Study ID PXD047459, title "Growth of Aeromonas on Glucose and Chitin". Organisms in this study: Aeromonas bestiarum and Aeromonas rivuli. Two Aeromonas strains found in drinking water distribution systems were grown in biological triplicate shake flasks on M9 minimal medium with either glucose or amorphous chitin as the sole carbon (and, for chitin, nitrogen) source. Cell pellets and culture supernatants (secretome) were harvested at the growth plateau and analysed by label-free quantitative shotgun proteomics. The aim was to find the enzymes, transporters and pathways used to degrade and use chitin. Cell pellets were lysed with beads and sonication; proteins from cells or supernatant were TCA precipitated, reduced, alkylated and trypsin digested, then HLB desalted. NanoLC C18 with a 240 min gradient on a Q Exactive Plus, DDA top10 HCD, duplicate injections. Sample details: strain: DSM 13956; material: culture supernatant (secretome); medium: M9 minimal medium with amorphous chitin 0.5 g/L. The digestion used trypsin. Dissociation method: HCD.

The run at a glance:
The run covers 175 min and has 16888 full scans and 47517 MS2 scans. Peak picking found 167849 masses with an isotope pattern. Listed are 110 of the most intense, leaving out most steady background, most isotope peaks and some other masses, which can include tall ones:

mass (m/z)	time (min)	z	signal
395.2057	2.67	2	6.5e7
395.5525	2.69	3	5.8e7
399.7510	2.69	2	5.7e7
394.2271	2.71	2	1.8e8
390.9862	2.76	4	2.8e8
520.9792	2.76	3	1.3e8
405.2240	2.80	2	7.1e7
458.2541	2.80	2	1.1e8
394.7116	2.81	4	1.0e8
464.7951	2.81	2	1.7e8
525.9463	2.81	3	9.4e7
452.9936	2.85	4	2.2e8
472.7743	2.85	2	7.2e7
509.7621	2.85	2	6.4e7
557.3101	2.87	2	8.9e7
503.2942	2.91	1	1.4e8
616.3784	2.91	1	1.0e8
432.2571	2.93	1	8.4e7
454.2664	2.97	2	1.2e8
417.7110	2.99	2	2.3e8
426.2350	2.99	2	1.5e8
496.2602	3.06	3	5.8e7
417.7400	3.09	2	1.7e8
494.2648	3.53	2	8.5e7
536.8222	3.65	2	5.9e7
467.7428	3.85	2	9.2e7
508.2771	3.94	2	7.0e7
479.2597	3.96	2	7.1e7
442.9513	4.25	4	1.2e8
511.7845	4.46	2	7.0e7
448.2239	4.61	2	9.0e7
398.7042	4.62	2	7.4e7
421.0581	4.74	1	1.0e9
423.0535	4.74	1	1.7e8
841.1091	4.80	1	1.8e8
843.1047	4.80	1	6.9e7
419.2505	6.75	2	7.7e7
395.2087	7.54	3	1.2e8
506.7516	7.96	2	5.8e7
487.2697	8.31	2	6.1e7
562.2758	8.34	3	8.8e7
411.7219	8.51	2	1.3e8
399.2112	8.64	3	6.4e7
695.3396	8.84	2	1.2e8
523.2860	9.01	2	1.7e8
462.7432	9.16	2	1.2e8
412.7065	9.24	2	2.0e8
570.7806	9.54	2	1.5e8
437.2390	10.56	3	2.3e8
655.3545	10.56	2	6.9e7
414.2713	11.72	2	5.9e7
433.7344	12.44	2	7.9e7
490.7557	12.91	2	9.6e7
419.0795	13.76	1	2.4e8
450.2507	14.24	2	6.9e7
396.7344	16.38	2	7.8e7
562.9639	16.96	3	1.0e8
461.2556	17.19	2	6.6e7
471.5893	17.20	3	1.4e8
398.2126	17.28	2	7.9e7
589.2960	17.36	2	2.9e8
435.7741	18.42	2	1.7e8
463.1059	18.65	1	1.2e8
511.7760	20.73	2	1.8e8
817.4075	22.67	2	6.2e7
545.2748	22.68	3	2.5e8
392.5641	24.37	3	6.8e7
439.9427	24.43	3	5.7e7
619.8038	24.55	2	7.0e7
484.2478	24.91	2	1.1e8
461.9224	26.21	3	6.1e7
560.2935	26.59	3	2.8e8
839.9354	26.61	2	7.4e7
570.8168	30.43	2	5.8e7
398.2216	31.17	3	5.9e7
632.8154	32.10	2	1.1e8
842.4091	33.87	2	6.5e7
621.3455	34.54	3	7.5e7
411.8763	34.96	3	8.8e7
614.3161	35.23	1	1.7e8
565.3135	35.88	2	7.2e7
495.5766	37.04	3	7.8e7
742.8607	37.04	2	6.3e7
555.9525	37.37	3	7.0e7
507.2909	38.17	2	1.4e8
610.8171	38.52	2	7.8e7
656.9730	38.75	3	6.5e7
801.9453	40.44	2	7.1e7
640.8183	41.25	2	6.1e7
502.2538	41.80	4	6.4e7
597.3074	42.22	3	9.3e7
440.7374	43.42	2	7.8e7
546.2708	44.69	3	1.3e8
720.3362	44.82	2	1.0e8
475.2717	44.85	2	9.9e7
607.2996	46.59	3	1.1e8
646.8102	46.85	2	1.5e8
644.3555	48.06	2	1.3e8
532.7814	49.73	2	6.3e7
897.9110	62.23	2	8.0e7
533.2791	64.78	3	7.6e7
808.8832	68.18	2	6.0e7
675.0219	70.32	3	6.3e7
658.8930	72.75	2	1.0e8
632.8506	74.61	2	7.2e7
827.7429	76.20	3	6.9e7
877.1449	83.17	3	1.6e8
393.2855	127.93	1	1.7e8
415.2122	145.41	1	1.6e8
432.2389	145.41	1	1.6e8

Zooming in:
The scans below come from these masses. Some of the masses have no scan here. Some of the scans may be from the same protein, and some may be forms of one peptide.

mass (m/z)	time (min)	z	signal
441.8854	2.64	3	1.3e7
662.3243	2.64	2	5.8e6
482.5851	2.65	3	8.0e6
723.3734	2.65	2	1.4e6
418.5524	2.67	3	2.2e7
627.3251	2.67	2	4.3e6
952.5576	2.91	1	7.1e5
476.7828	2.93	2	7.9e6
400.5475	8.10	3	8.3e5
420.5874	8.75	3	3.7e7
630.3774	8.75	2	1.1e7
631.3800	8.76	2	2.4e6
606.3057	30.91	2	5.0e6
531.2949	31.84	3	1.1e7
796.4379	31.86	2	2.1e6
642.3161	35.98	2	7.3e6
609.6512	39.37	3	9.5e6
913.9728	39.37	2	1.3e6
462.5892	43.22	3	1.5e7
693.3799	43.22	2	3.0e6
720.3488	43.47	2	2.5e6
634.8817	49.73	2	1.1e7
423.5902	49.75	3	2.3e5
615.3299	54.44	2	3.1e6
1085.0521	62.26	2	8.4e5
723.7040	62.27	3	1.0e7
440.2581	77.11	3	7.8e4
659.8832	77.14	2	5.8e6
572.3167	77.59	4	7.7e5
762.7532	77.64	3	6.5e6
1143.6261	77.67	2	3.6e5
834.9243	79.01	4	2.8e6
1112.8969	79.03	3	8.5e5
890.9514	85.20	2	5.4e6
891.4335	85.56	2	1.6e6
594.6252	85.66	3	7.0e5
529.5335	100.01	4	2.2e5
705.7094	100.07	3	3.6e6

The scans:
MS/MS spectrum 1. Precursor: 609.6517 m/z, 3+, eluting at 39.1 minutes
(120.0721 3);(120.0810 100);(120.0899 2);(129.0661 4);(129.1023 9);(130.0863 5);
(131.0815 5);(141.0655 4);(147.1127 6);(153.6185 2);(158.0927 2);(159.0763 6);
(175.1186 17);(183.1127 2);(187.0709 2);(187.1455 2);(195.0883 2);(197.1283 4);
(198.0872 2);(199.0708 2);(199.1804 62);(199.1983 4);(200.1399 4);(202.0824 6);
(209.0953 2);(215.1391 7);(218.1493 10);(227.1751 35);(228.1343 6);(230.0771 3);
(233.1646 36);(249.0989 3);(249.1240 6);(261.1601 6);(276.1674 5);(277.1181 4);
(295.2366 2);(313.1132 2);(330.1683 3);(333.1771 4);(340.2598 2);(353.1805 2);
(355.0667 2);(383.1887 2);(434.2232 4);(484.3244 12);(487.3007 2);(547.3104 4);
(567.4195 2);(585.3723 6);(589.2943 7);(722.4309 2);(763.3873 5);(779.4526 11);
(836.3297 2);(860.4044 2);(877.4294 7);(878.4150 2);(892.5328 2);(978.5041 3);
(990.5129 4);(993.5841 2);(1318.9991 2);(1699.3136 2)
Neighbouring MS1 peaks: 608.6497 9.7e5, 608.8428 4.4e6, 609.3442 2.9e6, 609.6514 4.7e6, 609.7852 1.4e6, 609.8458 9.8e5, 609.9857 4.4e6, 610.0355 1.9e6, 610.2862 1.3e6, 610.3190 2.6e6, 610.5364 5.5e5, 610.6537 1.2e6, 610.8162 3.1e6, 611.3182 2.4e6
Hits:
- IFEDNSQTIGHTPLVR - almost certain
From: Cysteine synthase (cysK, A0AAP4JBB5, Aeromonas bestiarum)
Annotated peaks: {"120.08": "imm F", "158.09": "y1-NH3", "175.12": "y1", "187.15": "int(TI-CO)", "195.09": "int(GH)", "197.13": "int(TI-H2O)", "202.08": "int(NS)", "215.14": "int(TI)", "230.08": "int(DN)", "233.16": "a2", "249.12": "int(FE-CO)", "261.16": "b2", "277.12": "int(FE)", "484.32": "y4", "585.37": "y5", "722.43": "y6", "779.45": "y7", "892.53": "y8", "993.58": "y9"}

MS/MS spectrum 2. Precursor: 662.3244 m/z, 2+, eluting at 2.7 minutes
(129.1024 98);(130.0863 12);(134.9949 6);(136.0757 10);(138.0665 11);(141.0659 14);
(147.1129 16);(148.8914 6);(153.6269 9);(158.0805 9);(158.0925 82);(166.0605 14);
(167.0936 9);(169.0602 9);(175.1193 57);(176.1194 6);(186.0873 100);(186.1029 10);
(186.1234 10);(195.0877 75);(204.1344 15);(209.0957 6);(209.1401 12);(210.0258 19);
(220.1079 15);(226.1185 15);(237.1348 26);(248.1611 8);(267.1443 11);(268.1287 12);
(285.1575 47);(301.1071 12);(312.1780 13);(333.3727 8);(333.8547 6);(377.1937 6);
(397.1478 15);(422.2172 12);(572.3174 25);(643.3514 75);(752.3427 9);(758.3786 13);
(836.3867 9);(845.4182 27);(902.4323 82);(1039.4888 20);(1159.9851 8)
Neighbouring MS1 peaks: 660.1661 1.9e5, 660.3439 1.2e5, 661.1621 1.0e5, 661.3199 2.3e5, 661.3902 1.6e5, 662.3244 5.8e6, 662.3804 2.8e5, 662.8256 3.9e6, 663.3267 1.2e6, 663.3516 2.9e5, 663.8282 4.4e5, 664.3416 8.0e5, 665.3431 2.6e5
Hits:
- NAVHGSDAPASAAR - almost certain
From: Nucleoside diphosphate kinase (ndk, A0AAW7HS36, Aeromonas bestiarum)
Annotated peaks: {"158.09": "a2", "167.09": "int(HG-CO)", "169.06": "b2-NH3", "175.12": "y1", "186.09": "b2", "195.09": "int(HG)", "209.14": "int(VH-CO)", "237.13": "int(VH)", "267.14": "b3-H2O", "268.13": "b3-NH3", "285.16": "b3", "397.15": "int(HGSD)", "422.22": "b4", "572.32": "y6", "643.35": "y7", "752.34": "b8", "758.38": "y8", "845.42": "y9", "902.43": "y10", "1039.49": "y11"}

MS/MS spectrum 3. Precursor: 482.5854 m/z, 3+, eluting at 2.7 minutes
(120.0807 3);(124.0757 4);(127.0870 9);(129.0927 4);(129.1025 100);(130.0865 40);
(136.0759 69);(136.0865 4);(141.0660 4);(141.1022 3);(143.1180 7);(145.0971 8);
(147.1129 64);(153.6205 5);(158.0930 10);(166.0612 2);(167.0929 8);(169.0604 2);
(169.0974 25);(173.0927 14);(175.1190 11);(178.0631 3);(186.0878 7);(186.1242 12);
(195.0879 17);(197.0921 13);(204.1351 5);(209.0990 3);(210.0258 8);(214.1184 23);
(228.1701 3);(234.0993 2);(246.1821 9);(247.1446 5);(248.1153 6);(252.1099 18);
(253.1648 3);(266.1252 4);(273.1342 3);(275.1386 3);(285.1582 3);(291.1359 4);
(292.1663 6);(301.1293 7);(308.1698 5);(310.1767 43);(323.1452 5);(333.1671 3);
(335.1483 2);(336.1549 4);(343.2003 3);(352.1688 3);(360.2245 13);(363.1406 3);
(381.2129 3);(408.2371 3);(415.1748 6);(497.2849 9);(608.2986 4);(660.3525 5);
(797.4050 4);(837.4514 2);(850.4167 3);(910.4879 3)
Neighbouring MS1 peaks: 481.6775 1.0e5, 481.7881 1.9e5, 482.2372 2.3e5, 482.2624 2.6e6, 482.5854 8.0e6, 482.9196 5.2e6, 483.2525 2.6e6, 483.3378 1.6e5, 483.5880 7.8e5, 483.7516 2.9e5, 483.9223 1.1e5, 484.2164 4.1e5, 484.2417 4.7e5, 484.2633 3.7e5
Hits:
- VNAGHGLHYHNVK - almost certain
From: Pyridoxine 5'-phosphate synthase (pdxJ, A0AAW7I243, Aeromonas bestiarum)
Annotated peaks: {"129.10": "y1-H2O", "130.09": "y1-NH3", "136.08": "imm Y", "147.11": "y1", "186.12": "a2", "197.09": "b2-NH3", "214.12": "b2", "228.17": "y2-H2O", "246.18": "y2", "252.11": "int(GHG)", "266.13": "int(AGH)", "285.16": "b3", "308.17": "int(HGL)", "323.15": "int(AGHG)", "343.20": "y3-NH3", "360.22": "y3", "415.17": "int(YHN)", "497.28": "y4", "608.30": "y11-NH3^2", "660.35": "y5", "797.41": "y6", "910.49": "y7"}

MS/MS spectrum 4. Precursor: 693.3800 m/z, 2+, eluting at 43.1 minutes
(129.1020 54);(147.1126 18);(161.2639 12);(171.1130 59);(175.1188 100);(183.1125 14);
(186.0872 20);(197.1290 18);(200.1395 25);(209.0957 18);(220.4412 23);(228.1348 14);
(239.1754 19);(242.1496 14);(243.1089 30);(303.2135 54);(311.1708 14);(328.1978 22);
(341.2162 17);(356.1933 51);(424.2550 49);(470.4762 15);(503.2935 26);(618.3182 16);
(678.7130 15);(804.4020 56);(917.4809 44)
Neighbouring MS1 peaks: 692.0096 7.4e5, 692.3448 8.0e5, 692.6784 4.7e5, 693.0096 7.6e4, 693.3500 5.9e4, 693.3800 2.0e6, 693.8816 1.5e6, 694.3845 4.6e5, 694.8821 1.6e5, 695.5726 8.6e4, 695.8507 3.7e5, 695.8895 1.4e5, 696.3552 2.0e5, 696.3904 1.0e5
Hits:
- IGANLIWDAEKR - almost certain
From: Cysteine synthase (cysK, A0AAP4JBB5, Aeromonas bestiarum)
Annotated peaks: {"171.11": "b2", "175.12": "y1", "186.09": "int(AN)", "200.14": "int(NL-CO)", "228.13": "int(NL)", "242.15": "b3", "243.11": "int(GAN)", "303.21": "y2", "328.20": "a4", "341.22": "int(NLI)", "356.19": "b4", "503.29": "y4", "618.32": "y5", "804.40": "y6", "917.48": "y7"}

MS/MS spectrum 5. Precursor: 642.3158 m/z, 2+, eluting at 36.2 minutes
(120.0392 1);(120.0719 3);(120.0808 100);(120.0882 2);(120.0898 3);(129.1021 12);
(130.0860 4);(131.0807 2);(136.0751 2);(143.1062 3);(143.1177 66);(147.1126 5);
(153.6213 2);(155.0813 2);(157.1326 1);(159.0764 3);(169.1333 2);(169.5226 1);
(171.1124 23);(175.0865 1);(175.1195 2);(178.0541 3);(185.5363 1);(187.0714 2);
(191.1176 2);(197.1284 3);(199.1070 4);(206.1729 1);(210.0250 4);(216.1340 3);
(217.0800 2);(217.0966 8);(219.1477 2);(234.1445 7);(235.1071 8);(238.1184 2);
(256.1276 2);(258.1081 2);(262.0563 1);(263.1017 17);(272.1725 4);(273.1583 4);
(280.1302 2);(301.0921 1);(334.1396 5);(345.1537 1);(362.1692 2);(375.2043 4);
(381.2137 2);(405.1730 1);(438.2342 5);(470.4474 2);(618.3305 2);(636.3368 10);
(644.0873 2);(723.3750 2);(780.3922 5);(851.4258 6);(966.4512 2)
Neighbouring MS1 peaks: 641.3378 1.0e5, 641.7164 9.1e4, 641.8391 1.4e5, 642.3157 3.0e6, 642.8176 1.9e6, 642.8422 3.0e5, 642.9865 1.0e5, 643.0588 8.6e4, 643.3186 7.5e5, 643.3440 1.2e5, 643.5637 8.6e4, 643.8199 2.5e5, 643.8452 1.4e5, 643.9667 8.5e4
Hits:
- AVFDAGSPTGFSK - almost certain
From: M66 family metalloprotease (OB935_18845, A0ABT7Q3M1, Aeromonas bestiarum)
Annotated peaks: {"120.08": "imm F", "129.10": "y1-H2O", "130.09": "y1-NH3", "131.08": "int(TG-CO)", "143.12": "a2", "147.11": "y1", "159.08": "int(TG)", "171.11": "b2", "187.07": "int(DA)", "199.11": "int(PT)", "216.13": "y2-H2O", "217.10": "int(FS-H2O)", "234.14": "y2", "235.11": "int(FS)", "238.12": "int(PTG-H2O)", "256.13": "int(PTG)", "263.10": "int(FD)", "334.14": "int(FDA)", "362.17": "int(VFD)", "381.21": "y3", "438.23": "y4", "618.33": "y6-H2O", "636.34": "y6", "780.39": "y8", "851.43": "y9", "966.45": "y10"}

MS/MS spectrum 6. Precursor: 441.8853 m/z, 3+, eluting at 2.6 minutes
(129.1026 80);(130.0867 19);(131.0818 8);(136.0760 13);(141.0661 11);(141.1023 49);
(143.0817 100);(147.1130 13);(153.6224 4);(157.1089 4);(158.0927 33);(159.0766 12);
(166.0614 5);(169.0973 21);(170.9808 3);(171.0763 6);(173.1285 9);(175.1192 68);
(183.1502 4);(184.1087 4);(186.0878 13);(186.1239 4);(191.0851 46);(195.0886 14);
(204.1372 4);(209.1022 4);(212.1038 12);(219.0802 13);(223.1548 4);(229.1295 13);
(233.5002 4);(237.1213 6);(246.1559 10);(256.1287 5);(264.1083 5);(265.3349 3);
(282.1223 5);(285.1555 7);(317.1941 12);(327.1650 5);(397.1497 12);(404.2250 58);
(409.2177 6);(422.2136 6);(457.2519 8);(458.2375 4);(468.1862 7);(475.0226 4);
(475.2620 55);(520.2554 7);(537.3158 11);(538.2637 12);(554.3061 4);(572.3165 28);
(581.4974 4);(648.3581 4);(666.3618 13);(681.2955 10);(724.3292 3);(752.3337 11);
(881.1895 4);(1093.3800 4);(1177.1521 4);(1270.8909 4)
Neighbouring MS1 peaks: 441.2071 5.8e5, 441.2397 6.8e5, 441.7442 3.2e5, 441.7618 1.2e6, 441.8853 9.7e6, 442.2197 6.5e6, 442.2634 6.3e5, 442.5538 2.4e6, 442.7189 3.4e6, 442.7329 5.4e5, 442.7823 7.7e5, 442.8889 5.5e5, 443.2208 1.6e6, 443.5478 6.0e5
Same neutral mass as scan 2, at another charge and at about the same time. The peaks in common include that scan's b2, b3, b4, b8, y1 and y6.
Hits:
- NAVHGSDAPASAAR - almost certain
From: Nucleoside diphosphate kinase (ndk, A0AAW7HS36, Aeromonas bestiarum)
Annotated peaks: {"157.11": "y1-H2O", "158.09": "a2", "175.12": "y1", "186.09": "b2", "229.13": "y2-NH3", "246.16": "y2", "256.13": "int(PAS)", "264.11": "int(HGS-H2O)", "282.12": "int(HGS)", "285.16": "b3", "317.19": "y3", "327.17": "int(APAS)", "397.15": "int(HGSD)", "404.23": "y4", "422.21": "b4", "457.25": "y5-H2O", "458.24": "y5-NH3", "475.26": "y5", "520.26": "y11^2", "554.31": "y6-H2O", "572.32": "y6", "681.30": "b7", "752.33": "b8"}

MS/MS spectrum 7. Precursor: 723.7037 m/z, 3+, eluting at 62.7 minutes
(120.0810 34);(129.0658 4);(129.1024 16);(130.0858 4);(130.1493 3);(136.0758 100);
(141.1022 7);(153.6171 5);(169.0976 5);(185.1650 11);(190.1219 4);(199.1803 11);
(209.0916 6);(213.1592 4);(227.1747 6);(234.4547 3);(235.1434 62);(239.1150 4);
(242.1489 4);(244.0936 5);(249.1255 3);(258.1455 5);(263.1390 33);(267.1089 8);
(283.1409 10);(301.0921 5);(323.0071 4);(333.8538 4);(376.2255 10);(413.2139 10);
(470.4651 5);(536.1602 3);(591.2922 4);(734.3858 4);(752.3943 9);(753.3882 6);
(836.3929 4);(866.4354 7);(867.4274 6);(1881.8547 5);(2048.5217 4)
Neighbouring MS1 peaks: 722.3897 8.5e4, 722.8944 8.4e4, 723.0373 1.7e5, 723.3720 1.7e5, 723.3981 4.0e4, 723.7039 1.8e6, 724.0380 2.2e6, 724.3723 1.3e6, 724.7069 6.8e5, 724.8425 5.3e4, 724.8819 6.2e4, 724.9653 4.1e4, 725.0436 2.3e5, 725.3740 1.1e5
Hits:
- YVLLQQFENPANPEIHEK - highly likely
From: Cysteine synthase (cysK, A0AAP4JBB5, Aeromonas bestiarum)
Annotated peaks: {"120.08": "imm F", "129.10": "y1-H2O", "130.09": "y1-NH3", "136.08": "imm Y", "141.10": "int(PA-CO)", "169.10": "int(PA)", "185.17": "int(VL-CO)", "199.18": "int(LL-CO)", "213.16": "int(VL)", "227.17": "int(LL)", "235.14": "a2", "239.12": "int(HE-CO)", "242.15": "int(LQ)", "244.09": "int(EN)", "258.15": "y2-H2O", "263.14": "b2", "267.11": "int(HE)", "283.14": "int(NPA)", "376.23": "b3", "413.21": "y3", "734.39": "y6-H2O", "752.39": "y6", "866.44": "y7"}

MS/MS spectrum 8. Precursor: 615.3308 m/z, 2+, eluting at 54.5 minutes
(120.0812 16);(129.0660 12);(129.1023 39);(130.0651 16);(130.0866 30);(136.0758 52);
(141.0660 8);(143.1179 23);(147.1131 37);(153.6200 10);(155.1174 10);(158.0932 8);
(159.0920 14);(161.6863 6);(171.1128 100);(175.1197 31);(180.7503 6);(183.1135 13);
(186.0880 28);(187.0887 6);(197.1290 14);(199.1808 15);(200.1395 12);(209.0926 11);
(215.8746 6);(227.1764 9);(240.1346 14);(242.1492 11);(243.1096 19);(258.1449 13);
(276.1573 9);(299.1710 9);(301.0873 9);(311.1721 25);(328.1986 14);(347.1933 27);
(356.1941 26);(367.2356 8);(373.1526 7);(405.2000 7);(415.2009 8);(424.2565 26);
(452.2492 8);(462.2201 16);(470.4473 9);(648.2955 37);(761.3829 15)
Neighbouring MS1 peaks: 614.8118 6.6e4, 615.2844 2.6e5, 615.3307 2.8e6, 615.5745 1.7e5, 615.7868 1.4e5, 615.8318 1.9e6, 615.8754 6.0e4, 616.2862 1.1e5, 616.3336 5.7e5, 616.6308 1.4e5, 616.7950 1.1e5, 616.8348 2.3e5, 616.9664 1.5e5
Against scan 4, this peptide measures about 156.10 Da lighter. The peaks in common include scan 4's b2, b3 and b4. Shifted by that mass: that scan's y2 to 147.11 (y1 here), y4 to 347.19 (y3 here), y5 to 462.22 (y4 here), y6 to 648.30 (y5 here), y7 to 761.38 (y6 here).
Hits:
- IGANLIWDAEK - almost certain
From: Cysteine synthase (cysK, A0AAP4JBB5, Aeromonas bestiarum)
Annotated peaks: {"129.07": "int(GA)", "129.10": "y1-H2O", "130.09": "y1-NH3", "143.12": "a2", "147.11": "y1", "158.09": "int(AN-CO)", "159.09": "imm W", "171.11": "b2", "186.09": "int(AN)", "199.18": "int(LI-CO)", "227.18": "int(LI)", "242.15": "b3", "243.11": "int(GAN)", "258.14": "y2-H2O", "276.16": "y2", "299.17": "int(ANL)", "328.20": "a4", "347.19": "y3", "356.19": "b4", "373.15": "int(WDA)", "415.20": "int(IWD)", "452.25": "b5-NH3", "462.22": "y4", "648.30": "y5", "761.38": "y6"}

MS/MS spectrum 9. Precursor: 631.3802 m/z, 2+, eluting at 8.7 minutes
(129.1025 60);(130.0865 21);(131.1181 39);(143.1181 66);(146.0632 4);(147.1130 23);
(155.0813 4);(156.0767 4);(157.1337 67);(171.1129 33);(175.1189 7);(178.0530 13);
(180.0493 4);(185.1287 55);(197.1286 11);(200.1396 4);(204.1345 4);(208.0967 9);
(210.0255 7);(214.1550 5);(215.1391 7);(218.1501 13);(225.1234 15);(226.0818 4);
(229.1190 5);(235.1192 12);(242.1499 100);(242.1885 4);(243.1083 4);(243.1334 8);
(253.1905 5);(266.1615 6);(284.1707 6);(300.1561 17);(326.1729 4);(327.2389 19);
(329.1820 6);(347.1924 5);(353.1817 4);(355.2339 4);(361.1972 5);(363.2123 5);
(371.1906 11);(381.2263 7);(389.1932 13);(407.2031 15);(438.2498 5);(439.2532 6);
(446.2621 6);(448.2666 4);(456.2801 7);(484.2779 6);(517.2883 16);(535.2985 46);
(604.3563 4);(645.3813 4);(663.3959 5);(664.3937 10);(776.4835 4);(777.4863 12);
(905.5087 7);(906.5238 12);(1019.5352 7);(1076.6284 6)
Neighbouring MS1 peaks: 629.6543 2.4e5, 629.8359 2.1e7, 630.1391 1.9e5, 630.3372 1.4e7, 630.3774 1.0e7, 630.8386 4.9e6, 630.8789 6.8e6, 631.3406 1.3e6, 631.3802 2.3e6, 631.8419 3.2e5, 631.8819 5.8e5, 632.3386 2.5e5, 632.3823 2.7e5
Hits:
- LAGLEIKPGPHK as its M+2 isotope - almost certain
From: Cysteine synthase (cysK, A0AAP4JBB5, Aeromonas bestiarum)
Annotated peaks: {"129.10": "y1-H2O", "130.09": "y1-NH3", "147.11": "y1", "157.13": "a2", "185.13": "b2", "214.16": "a3", "242.15": "b3", "266.16": "y2-H2O", "284.17": "y2", "300.16": "int(GLE)", "327.24": "a4", "355.23": "b4", "363.21": "y3-H2O", "371.19": "int(AGLE)", "381.23": "y3", "389.19": "int(PGPH)", "438.25": "y4", "456.28": "a5", "484.28": "b5", "535.30": "y5", "663.40": "y6", "664.39": "y6+i", "776.48": "y7", "777.49": "y7+i"}

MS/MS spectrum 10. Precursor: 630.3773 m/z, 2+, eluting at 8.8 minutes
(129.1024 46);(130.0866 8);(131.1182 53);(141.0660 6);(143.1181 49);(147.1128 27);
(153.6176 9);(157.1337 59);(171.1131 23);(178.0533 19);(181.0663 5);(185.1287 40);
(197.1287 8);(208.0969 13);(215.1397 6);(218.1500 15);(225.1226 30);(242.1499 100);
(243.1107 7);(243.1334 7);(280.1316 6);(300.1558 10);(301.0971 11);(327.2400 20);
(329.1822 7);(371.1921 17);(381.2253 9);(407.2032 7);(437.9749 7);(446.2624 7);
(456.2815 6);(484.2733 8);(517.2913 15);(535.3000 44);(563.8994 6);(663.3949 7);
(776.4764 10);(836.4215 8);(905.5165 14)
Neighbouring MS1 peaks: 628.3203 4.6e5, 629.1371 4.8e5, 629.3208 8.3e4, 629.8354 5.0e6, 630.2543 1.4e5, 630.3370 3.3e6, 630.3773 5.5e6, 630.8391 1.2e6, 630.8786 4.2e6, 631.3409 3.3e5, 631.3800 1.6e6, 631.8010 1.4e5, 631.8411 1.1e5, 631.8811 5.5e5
Hits:
- LAGLEIKPGPHK - almost certain
From: Cysteine synthase (cysK, A0AAP4JBB5, Aeromonas bestiarum)
Annotated peaks: {"129.10": "y1-H2O", "130.09": "y1-NH3", "143.12": "int(GL-CO)", "147.11": "y1", "157.13": "a2", "171.11": "int(GL)", "185.13": "b2", "215.14": "int(LE-CO)", "225.12": "int(LE-H2O)", "242.15": "b3", "243.13": "int(LE)", "300.16": "int(GLE)", "371.19": "int(AGLE)", "381.23": "y3", "456.28": "a5", "484.27": "b5", "535.30": "y5", "663.39": "y6", "776.48": "y7", "905.52": "y8"}

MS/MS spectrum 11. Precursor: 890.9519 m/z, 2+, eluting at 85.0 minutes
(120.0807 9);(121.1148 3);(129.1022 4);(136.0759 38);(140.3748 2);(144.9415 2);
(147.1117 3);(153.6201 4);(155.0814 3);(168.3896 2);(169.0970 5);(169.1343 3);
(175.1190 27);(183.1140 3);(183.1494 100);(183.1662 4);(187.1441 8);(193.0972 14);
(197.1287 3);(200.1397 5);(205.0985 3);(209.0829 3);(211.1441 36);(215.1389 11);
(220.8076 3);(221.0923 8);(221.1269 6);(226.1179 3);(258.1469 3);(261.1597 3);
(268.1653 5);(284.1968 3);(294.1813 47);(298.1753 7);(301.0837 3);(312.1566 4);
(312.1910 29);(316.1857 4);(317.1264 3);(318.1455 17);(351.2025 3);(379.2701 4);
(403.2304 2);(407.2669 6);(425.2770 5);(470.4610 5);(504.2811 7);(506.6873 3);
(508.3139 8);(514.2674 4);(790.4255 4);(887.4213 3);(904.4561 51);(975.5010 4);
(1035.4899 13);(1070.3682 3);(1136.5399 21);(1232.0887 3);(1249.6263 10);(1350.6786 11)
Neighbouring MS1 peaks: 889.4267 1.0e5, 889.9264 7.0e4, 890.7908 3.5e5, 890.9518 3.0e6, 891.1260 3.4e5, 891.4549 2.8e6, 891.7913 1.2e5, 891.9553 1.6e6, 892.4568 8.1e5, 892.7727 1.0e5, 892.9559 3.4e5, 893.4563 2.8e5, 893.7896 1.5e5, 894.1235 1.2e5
Hits:
- GYPITLTMPATMSLER - almost certain
From: Cysteine synthase (cysK, A0AAP4JBB5, Aeromonas bestiarum)
Annotated peaks: {"136.08": "imm Y", "175.12": "y1", "193.10": "a2", "221.09": "b2", "294.18": "int(PIT-H2O)", "298.18": "int(TLT-H2O)", "312.19": "int(PIT)", "316.19": "int(TLT)", "318.15": "b3", "425.28": "int(PITL)", "504.28": "y4", "514.27": "b5-H2O", "887.42": "y8-NH3", "904.46": "y8", "1035.49": "y9", "1136.54": "y10", "1249.63": "y11", "1350.68": "y12"}

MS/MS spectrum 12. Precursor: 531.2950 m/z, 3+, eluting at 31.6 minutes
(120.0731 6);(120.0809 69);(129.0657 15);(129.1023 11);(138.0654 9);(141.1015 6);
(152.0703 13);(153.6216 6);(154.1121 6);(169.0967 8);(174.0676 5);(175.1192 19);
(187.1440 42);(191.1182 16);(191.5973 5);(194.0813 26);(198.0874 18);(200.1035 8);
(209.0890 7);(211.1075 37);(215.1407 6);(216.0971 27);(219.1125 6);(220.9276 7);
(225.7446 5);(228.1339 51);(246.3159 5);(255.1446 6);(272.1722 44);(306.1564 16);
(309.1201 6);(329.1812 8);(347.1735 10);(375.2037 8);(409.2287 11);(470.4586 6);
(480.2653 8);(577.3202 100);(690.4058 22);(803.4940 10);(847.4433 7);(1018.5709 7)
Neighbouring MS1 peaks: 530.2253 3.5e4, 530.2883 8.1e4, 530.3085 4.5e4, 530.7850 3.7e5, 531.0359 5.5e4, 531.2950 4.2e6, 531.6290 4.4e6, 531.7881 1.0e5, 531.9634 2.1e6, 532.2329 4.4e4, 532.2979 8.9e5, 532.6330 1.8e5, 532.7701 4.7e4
Hits:
- VQFAQSQILPAHPR - almost certain
From: M66 family metalloprotease (OB935_18845, A0ABT7Q3M1, Aeromonas bestiarum)
Annotated peaks: {"120.08": "imm F", "141.10": "int(PA-CO)", "169.10": "int(PA)", "175.12": "y1", "191.12": "int(FA-CO)", "198.09": "int(QS-H2O)", "200.10": "int(AQ)", "211.11": "b2-NH3", "216.10": "int(QS)", "219.11": "int(FA)", "228.13": "b2", "255.14": "y2-NH3", "272.17": "y2", "306.16": "int(PAH)", "329.18": "int(SQI)", "347.17": "int(QFA)", "375.20": "b3", "409.23": "y3", "480.27": "y4", "577.32": "y5", "690.41": "y6", "803.49": "y7", "1018.57": "y9"}

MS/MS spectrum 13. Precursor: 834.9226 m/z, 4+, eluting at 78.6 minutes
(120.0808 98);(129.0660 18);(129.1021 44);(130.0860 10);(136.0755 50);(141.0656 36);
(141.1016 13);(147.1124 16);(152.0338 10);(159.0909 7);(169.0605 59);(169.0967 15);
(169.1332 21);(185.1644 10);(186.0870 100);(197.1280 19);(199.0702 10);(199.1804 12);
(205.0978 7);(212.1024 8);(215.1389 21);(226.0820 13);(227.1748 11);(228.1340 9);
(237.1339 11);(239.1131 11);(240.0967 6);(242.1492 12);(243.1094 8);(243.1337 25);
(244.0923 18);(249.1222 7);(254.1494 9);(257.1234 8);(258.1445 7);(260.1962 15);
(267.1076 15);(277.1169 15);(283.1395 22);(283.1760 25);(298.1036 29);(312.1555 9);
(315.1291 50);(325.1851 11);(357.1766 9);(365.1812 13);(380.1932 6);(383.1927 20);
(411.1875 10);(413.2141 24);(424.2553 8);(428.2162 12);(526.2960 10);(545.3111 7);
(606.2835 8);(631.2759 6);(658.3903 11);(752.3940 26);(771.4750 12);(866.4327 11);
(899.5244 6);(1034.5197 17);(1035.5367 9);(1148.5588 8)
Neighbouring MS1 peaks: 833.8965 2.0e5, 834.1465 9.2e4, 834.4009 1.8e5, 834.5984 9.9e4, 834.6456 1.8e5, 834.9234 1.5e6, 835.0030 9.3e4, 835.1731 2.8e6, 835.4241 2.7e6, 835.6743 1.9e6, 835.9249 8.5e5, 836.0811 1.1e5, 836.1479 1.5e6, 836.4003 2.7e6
Compared with scan 7, the neutral mass is about 1167.57 Da heavier. The peaks in common include scan 7's y3, y6 and y7.
Hits:
- ANEILESEPGKYVLLQQFENPANPEIHEK - highly likely
From: Cysteine synthase (cysK, A0AAP4JBB5, Aeromonas bestiarum)
Annotated peaks: {"120.08": "imm F", "129.10": "y1-H2O", "130.09": "y1-NH3", "136.08": "imm Y", "141.10": "int(PA-CO)", "147.11": "y1", "169.06": "b2-NH3", "169.10": "int(PA)", "186.09": "b2", "199.18": "int(IL-CO)", "212.10": "int(NP)", "215.14": "int(EI-CO)", "226.08": "int(NE-H2O)", "227.17": "int(IL)", "239.11": "int(HE-CO)", "242.15": "int(LQ)", "243.13": "int(EI)", "244.09": "int(NE)", "249.12": "int(FE-CO)", "257.12": "int(QQ)", "258.14": "y2-H2O", "267.11": "int(HE)", "277.12": "int(FE)", "283.14": "int(NPA)", "283.18": "int(PGK)", "298.10": "b3-NH3", "315.13": "b3", "357.18": "int(NEI)", "380.19": "int(EIH)", "411.19": "b4-NH3", "413.21": "y3", "428.22": "b4", "526.30": "y4", "606.28": "int(PEIHE)", "658.39": "int(PGKYVL)", "752.39": "y6", "866.43": "y7", "1034.52": "y9", "1148.56": "y10"}

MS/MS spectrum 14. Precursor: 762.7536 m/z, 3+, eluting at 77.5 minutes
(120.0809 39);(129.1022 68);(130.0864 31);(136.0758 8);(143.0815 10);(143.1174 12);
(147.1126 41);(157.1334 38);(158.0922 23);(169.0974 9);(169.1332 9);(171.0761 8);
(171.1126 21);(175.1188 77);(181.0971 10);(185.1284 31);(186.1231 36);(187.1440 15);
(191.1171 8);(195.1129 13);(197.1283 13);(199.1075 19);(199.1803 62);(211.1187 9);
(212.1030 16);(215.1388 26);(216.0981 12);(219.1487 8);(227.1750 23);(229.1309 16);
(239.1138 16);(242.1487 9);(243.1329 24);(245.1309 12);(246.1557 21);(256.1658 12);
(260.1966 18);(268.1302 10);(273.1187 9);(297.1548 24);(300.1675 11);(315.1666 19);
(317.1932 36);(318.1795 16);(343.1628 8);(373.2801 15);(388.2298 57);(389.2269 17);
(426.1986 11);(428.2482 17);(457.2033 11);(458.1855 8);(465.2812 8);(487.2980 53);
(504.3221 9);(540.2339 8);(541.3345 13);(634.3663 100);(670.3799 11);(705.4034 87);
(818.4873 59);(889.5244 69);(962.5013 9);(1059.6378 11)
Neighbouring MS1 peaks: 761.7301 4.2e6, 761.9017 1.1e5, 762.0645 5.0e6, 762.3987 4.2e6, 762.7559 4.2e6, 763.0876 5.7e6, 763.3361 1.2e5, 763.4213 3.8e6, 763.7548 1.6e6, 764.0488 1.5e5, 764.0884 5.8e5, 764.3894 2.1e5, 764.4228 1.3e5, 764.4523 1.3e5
Hits:
- GKEIIEPTSGNTGIALAFVAAAR - almost certain
From: Cysteine synthase (cysK, A0AAP4JBB5, Aeromonas bestiarum)
Annotated peaks: {"120.08": "imm F", "143.08": "int(AA)", "143.12": "int(GI-CO)", "157.13": "int(IA-CO)", "158.09": "y1-NH3", "169.10": "b2-NH3", "171.11": "int(GI)", "175.12": "y1", "181.10": "int(PT-H2O)", "185.13": "int(IA)", "186.12": "b2", "199.11": "int(PT)", "199.18": "int(II-CO)", "215.14": "int(EI-CO)", "216.10": "int(NT)", "227.18": "int(II)", "229.13": "y2-NH3", "242.15": "int(GIA)", "243.13": "int(EI)", "246.16": "y2", "256.17": "int(ALA)", "273.12": "int(GNT)", "297.15": "b3-H2O", "300.17": "y3-NH3", "315.17": "b3", "317.19": "y3", "318.18": "int(AFV)", "343.16": "int(PTSG)", "388.23": "y4", "428.25": "b4", "457.20": "int(PTSGN)", "487.30": "y5", "541.33": "b5", "634.37": "y6", "670.38": "b6", "705.40": "y7", "818.49": "y8", "889.52": "y9", "1059.64": "y11"}

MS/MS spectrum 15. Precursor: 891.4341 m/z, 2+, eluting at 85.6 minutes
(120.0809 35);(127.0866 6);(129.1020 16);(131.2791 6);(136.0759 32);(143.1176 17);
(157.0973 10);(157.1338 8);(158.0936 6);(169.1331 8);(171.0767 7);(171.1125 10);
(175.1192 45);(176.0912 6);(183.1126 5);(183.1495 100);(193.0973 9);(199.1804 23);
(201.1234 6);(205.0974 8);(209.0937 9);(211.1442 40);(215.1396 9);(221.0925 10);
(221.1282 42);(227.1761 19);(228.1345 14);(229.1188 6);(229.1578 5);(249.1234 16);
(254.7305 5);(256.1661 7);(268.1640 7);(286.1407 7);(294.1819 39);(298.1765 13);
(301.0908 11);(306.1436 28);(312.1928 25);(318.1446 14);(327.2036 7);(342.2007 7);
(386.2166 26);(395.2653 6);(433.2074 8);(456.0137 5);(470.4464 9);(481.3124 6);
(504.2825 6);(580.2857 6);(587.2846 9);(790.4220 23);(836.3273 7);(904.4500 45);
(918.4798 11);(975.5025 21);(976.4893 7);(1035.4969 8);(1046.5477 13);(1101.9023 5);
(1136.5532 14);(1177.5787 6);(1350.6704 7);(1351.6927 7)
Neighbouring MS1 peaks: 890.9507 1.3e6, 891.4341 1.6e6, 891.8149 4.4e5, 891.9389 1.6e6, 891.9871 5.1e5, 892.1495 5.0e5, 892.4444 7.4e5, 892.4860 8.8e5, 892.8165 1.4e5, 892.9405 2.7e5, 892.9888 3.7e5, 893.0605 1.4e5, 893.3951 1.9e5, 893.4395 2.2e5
Hits:
- TFGLDAMAGGAPLSGFNR - almost certain
From: M66 family metalloprotease (OB935_18845, A0ABT7Q3M1, Aeromonas bestiarum)
Annotated peaks: {"120.08": "imm F", "158.09": "y1-NH3", "175.12": "y1", "221.13": "a2", "249.12": "b2", "286.14": "int(GLD)", "298.18": "int(PLS)", "306.14": "b3", "433.21": "int(FGLD)", "580.29": "y5", "587.28": "b6-H2O", "790.42": "y7", "918.48": "y9", "975.50": "y10", "1046.55": "y11", "1177.58": "y12"}
Likely also present: GYPITLTMPATMSLER/2 at m/z 890.95, with b2 221.09, b3 318.14, y4 504.28, y9 1035.50, y10 1136.55, y12 1350.67

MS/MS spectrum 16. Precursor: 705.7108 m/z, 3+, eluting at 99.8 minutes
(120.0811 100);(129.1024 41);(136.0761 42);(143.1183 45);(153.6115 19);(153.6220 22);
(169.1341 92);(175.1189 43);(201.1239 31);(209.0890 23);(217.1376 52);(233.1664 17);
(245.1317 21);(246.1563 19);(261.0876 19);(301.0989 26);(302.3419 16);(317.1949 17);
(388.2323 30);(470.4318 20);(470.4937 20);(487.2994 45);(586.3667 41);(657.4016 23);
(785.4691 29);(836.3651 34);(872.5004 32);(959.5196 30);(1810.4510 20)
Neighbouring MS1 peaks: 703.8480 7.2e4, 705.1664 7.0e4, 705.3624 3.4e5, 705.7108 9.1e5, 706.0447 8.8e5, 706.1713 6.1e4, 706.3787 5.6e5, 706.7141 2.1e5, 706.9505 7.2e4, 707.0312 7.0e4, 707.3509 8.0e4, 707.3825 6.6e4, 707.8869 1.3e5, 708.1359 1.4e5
Hits:
- LMEEEGILAGISSGAAVVAAAR - almost certain
From: Cysteine synthase (cysK, A0AAP4JBB5, Aeromonas bestiarum)
Annotated peaks: {"175.12": "y1", "217.14": "a2", "245.13": "b2", "246.16": "y2", "317.19": "y3", "388.23": "y4", "487.30": "y5", "586.37": "y6", "657.40": "y7", "785.47": "y9", "872.50": "y10", "959.52": "y11"}

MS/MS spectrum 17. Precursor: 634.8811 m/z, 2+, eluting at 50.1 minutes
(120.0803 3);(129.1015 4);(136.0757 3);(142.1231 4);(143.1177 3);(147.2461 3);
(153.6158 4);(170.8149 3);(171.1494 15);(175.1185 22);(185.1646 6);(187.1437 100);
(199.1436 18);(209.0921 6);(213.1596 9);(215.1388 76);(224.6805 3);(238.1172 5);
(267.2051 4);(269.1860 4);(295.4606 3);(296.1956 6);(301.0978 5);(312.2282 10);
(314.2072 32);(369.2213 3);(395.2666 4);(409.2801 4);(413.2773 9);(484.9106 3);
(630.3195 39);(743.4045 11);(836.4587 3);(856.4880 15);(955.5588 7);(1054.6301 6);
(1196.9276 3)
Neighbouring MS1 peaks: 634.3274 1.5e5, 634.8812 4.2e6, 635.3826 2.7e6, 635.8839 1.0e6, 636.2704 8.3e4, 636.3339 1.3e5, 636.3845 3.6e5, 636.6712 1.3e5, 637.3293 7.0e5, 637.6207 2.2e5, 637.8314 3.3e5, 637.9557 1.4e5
Hits:
- TIVVILPSAAER - almost certain
From: Cysteine synthase (cysK, A0AAP4JBB5, Aeromonas bestiarum)
Annotated peaks: {"171.15": "int(VV-CO)", "175.12": "y1", "185.16": "int(IV-CO)", "187.14": "a2", "199.14": "int(VV)", "213.16": "int(IV)", "215.14": "b2", "296.20": "b3-H2O", "312.23": "int(IVV)", "314.21": "b3", "395.27": "b4-H2O", "413.28": "b4", "630.32": "y6", "743.40": "y7", "856.49": "y8", "955.56": "y9", "1054.63": "y10"}

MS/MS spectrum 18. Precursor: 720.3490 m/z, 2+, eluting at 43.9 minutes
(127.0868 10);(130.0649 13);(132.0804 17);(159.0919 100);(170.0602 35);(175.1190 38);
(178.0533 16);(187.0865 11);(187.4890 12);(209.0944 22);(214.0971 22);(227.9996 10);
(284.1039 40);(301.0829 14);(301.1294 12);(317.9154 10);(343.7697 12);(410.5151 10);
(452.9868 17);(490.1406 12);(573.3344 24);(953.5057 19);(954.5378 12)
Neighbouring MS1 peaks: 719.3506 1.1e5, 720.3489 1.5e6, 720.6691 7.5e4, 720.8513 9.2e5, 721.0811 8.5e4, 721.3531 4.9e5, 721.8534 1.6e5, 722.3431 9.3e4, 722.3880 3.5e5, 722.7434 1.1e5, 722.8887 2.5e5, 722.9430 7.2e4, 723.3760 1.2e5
Hits:
- WNEGPPADLAVDR - highly likely
From: M66 family metalloprotease (OB935_18845, A0ABT7Q3M1, Aeromonas bestiarum)
Annotated peaks: {"159.09": "imm W", "175.12": "y1", "284.10": "b2-NH3", "301.13": "b2", "573.33": "y5", "953.51": "y9"}

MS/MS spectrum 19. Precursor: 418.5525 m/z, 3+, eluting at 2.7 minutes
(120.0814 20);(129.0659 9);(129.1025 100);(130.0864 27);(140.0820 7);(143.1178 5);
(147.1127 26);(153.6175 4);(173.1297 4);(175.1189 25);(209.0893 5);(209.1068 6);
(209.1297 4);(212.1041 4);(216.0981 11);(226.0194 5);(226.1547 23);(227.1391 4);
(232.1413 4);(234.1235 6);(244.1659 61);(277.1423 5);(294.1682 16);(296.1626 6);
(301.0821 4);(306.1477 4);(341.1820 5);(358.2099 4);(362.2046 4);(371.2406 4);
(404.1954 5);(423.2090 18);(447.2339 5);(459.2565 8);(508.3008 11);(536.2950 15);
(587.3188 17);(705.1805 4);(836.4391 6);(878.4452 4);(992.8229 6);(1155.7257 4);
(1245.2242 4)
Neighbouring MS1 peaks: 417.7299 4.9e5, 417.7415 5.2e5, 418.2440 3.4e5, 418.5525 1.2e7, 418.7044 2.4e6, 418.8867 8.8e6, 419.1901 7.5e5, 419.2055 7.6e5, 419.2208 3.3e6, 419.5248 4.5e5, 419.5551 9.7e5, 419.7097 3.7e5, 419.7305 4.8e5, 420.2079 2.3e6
Hits:
- HREIMGATNPK - almost certain
From: Nucleoside diphosphate kinase (ndk, A0AAW7HS36, Aeromonas bestiarum)
Annotated peaks: {"129.07": "int(GA)", "129.10": "y1-H2O", "130.09": "y1-NH3", "147.11": "y1", "212.10": "int(NP)", "216.10": "int(TN)", "226.15": "y2-H2O", "227.14": "y2-NH3", "244.17": "y2", "277.14": "b2-NH3", "294.17": "b2", "341.18": "y3-NH3", "358.21": "y3", "423.21": "b3", "459.26": "y4", "508.30": "a4", "536.30": "b4", "587.32": "y6"}

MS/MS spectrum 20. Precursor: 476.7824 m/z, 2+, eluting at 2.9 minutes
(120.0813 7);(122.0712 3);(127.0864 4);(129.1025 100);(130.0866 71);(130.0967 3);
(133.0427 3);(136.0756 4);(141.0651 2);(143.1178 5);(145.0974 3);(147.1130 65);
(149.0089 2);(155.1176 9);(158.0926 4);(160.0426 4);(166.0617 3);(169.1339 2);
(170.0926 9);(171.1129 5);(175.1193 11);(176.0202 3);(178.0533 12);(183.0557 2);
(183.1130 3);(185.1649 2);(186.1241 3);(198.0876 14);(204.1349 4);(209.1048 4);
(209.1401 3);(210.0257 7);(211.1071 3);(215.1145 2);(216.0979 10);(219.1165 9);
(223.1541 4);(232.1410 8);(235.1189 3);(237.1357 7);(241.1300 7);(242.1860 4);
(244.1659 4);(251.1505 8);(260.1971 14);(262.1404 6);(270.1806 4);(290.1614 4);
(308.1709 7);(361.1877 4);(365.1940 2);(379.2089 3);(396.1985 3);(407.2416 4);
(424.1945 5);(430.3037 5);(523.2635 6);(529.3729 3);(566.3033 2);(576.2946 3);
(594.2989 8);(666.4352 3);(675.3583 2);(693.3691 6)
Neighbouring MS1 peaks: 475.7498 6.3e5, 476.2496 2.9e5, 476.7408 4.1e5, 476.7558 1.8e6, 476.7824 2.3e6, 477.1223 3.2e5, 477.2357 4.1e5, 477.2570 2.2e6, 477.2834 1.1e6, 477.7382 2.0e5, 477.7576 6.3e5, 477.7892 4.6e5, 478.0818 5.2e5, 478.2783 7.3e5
Hits:
- GGTAHVAVLK - almost certain
From: Enoyl-[acyl-carrier-protein] reductase [NADH] (fabV, A0ABT7Q2Z4, Aeromonas bestiarum)
Annotated peaks: {"129.10": "y1-H2O", "130.09": "y1-NH3", "143.12": "int(VA-CO)", "147.11": "y1", "171.11": "int(VA)", "198.09": "b3-H2O", "209.10": "int(AH)", "209.14": "int(HV-CO)", "216.10": "b3", "237.14": "int(HV)", "242.19": "y2-H2O", "260.20": "y2", "270.18": "int(VAV)", "308.17": "int(AHV)", "379.21": "int(AHVA)", "396.20": "a5", "407.24": "int(HVAV)", "424.19": "b5", "430.30": "y4", "523.26": "b6", "529.37": "y5", "566.30": "a7", "576.29": "b7-H2O", "594.30": "b7", "666.44": "y6", "675.36": "b8-H2O", "693.37": "b8"}

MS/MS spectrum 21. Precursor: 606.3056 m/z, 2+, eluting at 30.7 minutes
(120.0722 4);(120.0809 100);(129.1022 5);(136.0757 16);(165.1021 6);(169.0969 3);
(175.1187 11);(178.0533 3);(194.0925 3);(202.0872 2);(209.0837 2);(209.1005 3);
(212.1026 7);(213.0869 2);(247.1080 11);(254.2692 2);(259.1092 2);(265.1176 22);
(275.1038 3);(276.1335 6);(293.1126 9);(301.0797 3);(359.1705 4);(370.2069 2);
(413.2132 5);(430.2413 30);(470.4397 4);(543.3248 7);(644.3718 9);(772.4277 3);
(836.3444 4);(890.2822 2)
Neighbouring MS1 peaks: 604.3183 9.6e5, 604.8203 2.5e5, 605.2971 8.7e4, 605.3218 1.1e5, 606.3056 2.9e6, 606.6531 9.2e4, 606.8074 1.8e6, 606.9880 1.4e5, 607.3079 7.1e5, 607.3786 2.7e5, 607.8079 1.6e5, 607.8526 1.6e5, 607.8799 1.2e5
Hits:
- EYFQTIPASR - highly likely
From: M66 family metalloprotease (OB935_18845, A0ABT7Q3M1, Aeromonas bestiarum)
Annotated peaks: {"120.08": "imm F", "136.08": "imm Y", "169.10": "int(PA)", "175.12": "y1", "265.12": "a2", "275.10": "b2-H2O", "276.13": "int(FQ)", "293.11": "b2", "413.21": "y4-NH3", "430.24": "y4", "543.32": "y5", "644.37": "y6", "772.43": "y7"}

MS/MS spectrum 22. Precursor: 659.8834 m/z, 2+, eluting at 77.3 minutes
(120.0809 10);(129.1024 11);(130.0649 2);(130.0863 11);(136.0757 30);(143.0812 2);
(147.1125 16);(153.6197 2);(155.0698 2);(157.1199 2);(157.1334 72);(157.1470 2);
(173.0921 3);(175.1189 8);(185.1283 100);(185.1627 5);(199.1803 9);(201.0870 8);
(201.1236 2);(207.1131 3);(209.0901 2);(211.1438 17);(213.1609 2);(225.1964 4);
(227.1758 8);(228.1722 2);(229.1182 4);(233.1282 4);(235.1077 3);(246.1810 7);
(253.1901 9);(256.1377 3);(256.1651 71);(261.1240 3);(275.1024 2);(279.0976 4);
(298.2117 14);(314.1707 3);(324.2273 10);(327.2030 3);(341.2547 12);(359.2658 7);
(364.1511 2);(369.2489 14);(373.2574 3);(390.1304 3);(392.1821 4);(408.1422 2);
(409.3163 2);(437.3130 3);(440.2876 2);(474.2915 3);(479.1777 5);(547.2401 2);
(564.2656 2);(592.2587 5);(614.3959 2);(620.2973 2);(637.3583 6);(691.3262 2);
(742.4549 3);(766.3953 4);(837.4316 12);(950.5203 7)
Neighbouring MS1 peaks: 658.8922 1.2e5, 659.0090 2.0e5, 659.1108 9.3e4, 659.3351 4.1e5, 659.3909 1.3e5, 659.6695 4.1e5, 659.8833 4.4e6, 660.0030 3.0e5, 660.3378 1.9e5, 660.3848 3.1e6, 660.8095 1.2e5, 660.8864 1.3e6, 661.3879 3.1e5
Hits:
- LAALLAEYDLVK - almost certain
From: M66 family metalloprotease (OB935_18845, A0ABT7Q3M1, Aeromonas bestiarum)
Annotated peaks: {"129.10": "y1-H2O", "130.09": "y1-NH3", "136.08": "imm Y", "143.08": "int(AA)", "147.11": "y1", "157.13": "a2", "173.09": "int(AE-CO)", "185.13": "b2", "185.16": "int(LV-CO)", "199.18": "int(LL-CO)", "201.09": "int(AE)", "201.12": "int(DL-CO)", "213.16": "int(LV)", "227.18": "int(LL)", "228.17": "a3", "229.12": "int(DL)", "246.18": "y2", "256.17": "b3", "279.10": "int(YD)", "298.21": "int(ALL)", "314.17": "int(LAE)", "341.25": "y3-H2O", "359.27": "y3", "364.15": "int(AEY)", "369.25": "b4", "390.13": "int(EYD-H2O)", "392.18": "int(YDL)", "408.14": "int(EYD)", "474.29": "y4", "479.18": "int(AEYD)", "637.36": "y5", "766.40": "y6", "837.43": "y7", "950.52": "y8"}

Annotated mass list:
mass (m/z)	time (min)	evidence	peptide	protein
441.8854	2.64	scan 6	NAVHGSDAPASAAR	ndk
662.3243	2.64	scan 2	NAVHGSDAPASAAR	ndk
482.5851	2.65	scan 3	VNAGHGLHYHNVK	pdxJ
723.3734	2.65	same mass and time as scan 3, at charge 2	VNAGHGLHYHNVK	pdxJ
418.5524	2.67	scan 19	HREIMGATNPK	ndk
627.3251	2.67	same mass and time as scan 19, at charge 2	HREIMGATNPK	ndk
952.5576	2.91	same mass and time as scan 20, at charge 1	GGTAHVAVLK	fabV
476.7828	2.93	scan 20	GGTAHVAVLK	fabV
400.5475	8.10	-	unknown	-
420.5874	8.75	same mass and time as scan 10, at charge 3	LAGLEIKPGPHK	cysK
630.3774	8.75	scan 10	LAGLEIKPGPHK	cysK
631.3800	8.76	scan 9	LAGLEIKPGPHK as its M+2 isotope	cysK
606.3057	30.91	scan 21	EYFQTIPASR	M66 family metalloprotease (A0ABT7Q3M1)
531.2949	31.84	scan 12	VQFAQSQILPAHPR	M66 family metalloprotease (A0ABT7Q3M1)
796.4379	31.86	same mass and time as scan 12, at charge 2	VQFAQSQILPAHPR	M66 family metalloprotease (A0ABT7Q3M1)
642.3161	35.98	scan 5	AVFDAGSPTGFSK	M66 family metalloprotease (A0ABT7Q3M1)
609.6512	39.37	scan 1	IFEDNSQTIGHTPLVR	cysK
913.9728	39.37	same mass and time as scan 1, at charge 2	IFEDNSQTIGHTPLVR	cysK
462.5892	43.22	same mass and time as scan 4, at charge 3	IGANLIWDAEKR	cysK
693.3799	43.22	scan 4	IGANLIWDAEKR	cysK
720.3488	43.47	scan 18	WNEGPPADLAVDR	M66 family metalloprotease (A0ABT7Q3M1)
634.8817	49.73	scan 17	TIVVILPSAAER	cysK
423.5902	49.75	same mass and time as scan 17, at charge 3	TIVVILPSAAER	cysK
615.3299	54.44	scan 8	IGANLIWDAEK	cysK
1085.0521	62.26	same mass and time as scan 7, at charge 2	YVLLQQFENPANPEIHEK	cysK
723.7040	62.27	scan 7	YVLLQQFENPANPEIHEK	cysK
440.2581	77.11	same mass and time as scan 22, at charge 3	LAALLAEYDLVK	M66 family metalloprotease (A0ABT7Q3M1)
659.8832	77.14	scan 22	LAALLAEYDLVK	M66 family metalloprotease (A0ABT7Q3M1)
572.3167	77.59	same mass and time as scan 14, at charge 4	GKEIIEPTSGNTGIALAFVAAAR	cysK
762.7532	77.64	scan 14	GKEIIEPTSGNTGIALAFVAAAR	cysK
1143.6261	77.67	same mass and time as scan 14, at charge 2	GKEIIEPTSGNTGIALAFVAAAR	cysK
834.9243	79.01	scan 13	ANEILESEPGKYVLLQQFENPANPEIHEK	cysK
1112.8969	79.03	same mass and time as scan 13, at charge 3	ANEILESEPGKYVLLQQFENPANPEIHEK	cysK
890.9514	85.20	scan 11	GYPITLTMPATMSLER	cysK
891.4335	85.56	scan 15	TFGLDAMAGGAPLSGFNR	M66 family metalloprotease (A0ABT7Q3M1)
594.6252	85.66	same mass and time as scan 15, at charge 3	TFGLDAMAGGAPLSGFNR	M66 family metalloprotease (A0ABT7Q3M1)
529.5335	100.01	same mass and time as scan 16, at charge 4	LMEEEGILAGISSGAAVVAAAR	cysK
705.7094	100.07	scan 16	LMEEEGILAGISSGAAVVAAAR	cysK

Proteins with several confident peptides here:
- Scans 1, 4, 7, 8, 9, 10, 11, 13, 14, 16 and 17: 10 peptides of Cysteine synthase (cysK, A0AAP4JBB5, Aeromonas bestiarum). These scans cover residues 4-19, 45-56, 62-100, 127-155, 214-225, 261-282 and 293-304 of its 322 residues.
- Scans 2, 6 and 19: 2 peptides of Nucleoside diphosphate kinase (ndk, A0AAW7HS36, Aeromonas bestiarum). These scans cover residues 86-96 and 114-127 of its 142 residues.
- Scans 5, 12, 15, 18, 21 and 22: 6 peptides of M66 family metalloprotease (OB935_18845, A0ABT7Q3M1, Aeromonas bestiarum). These scans cover residues 50-63, 314-323, 501-518, 538-550, 583-594 and 656-668 of its 792 residues.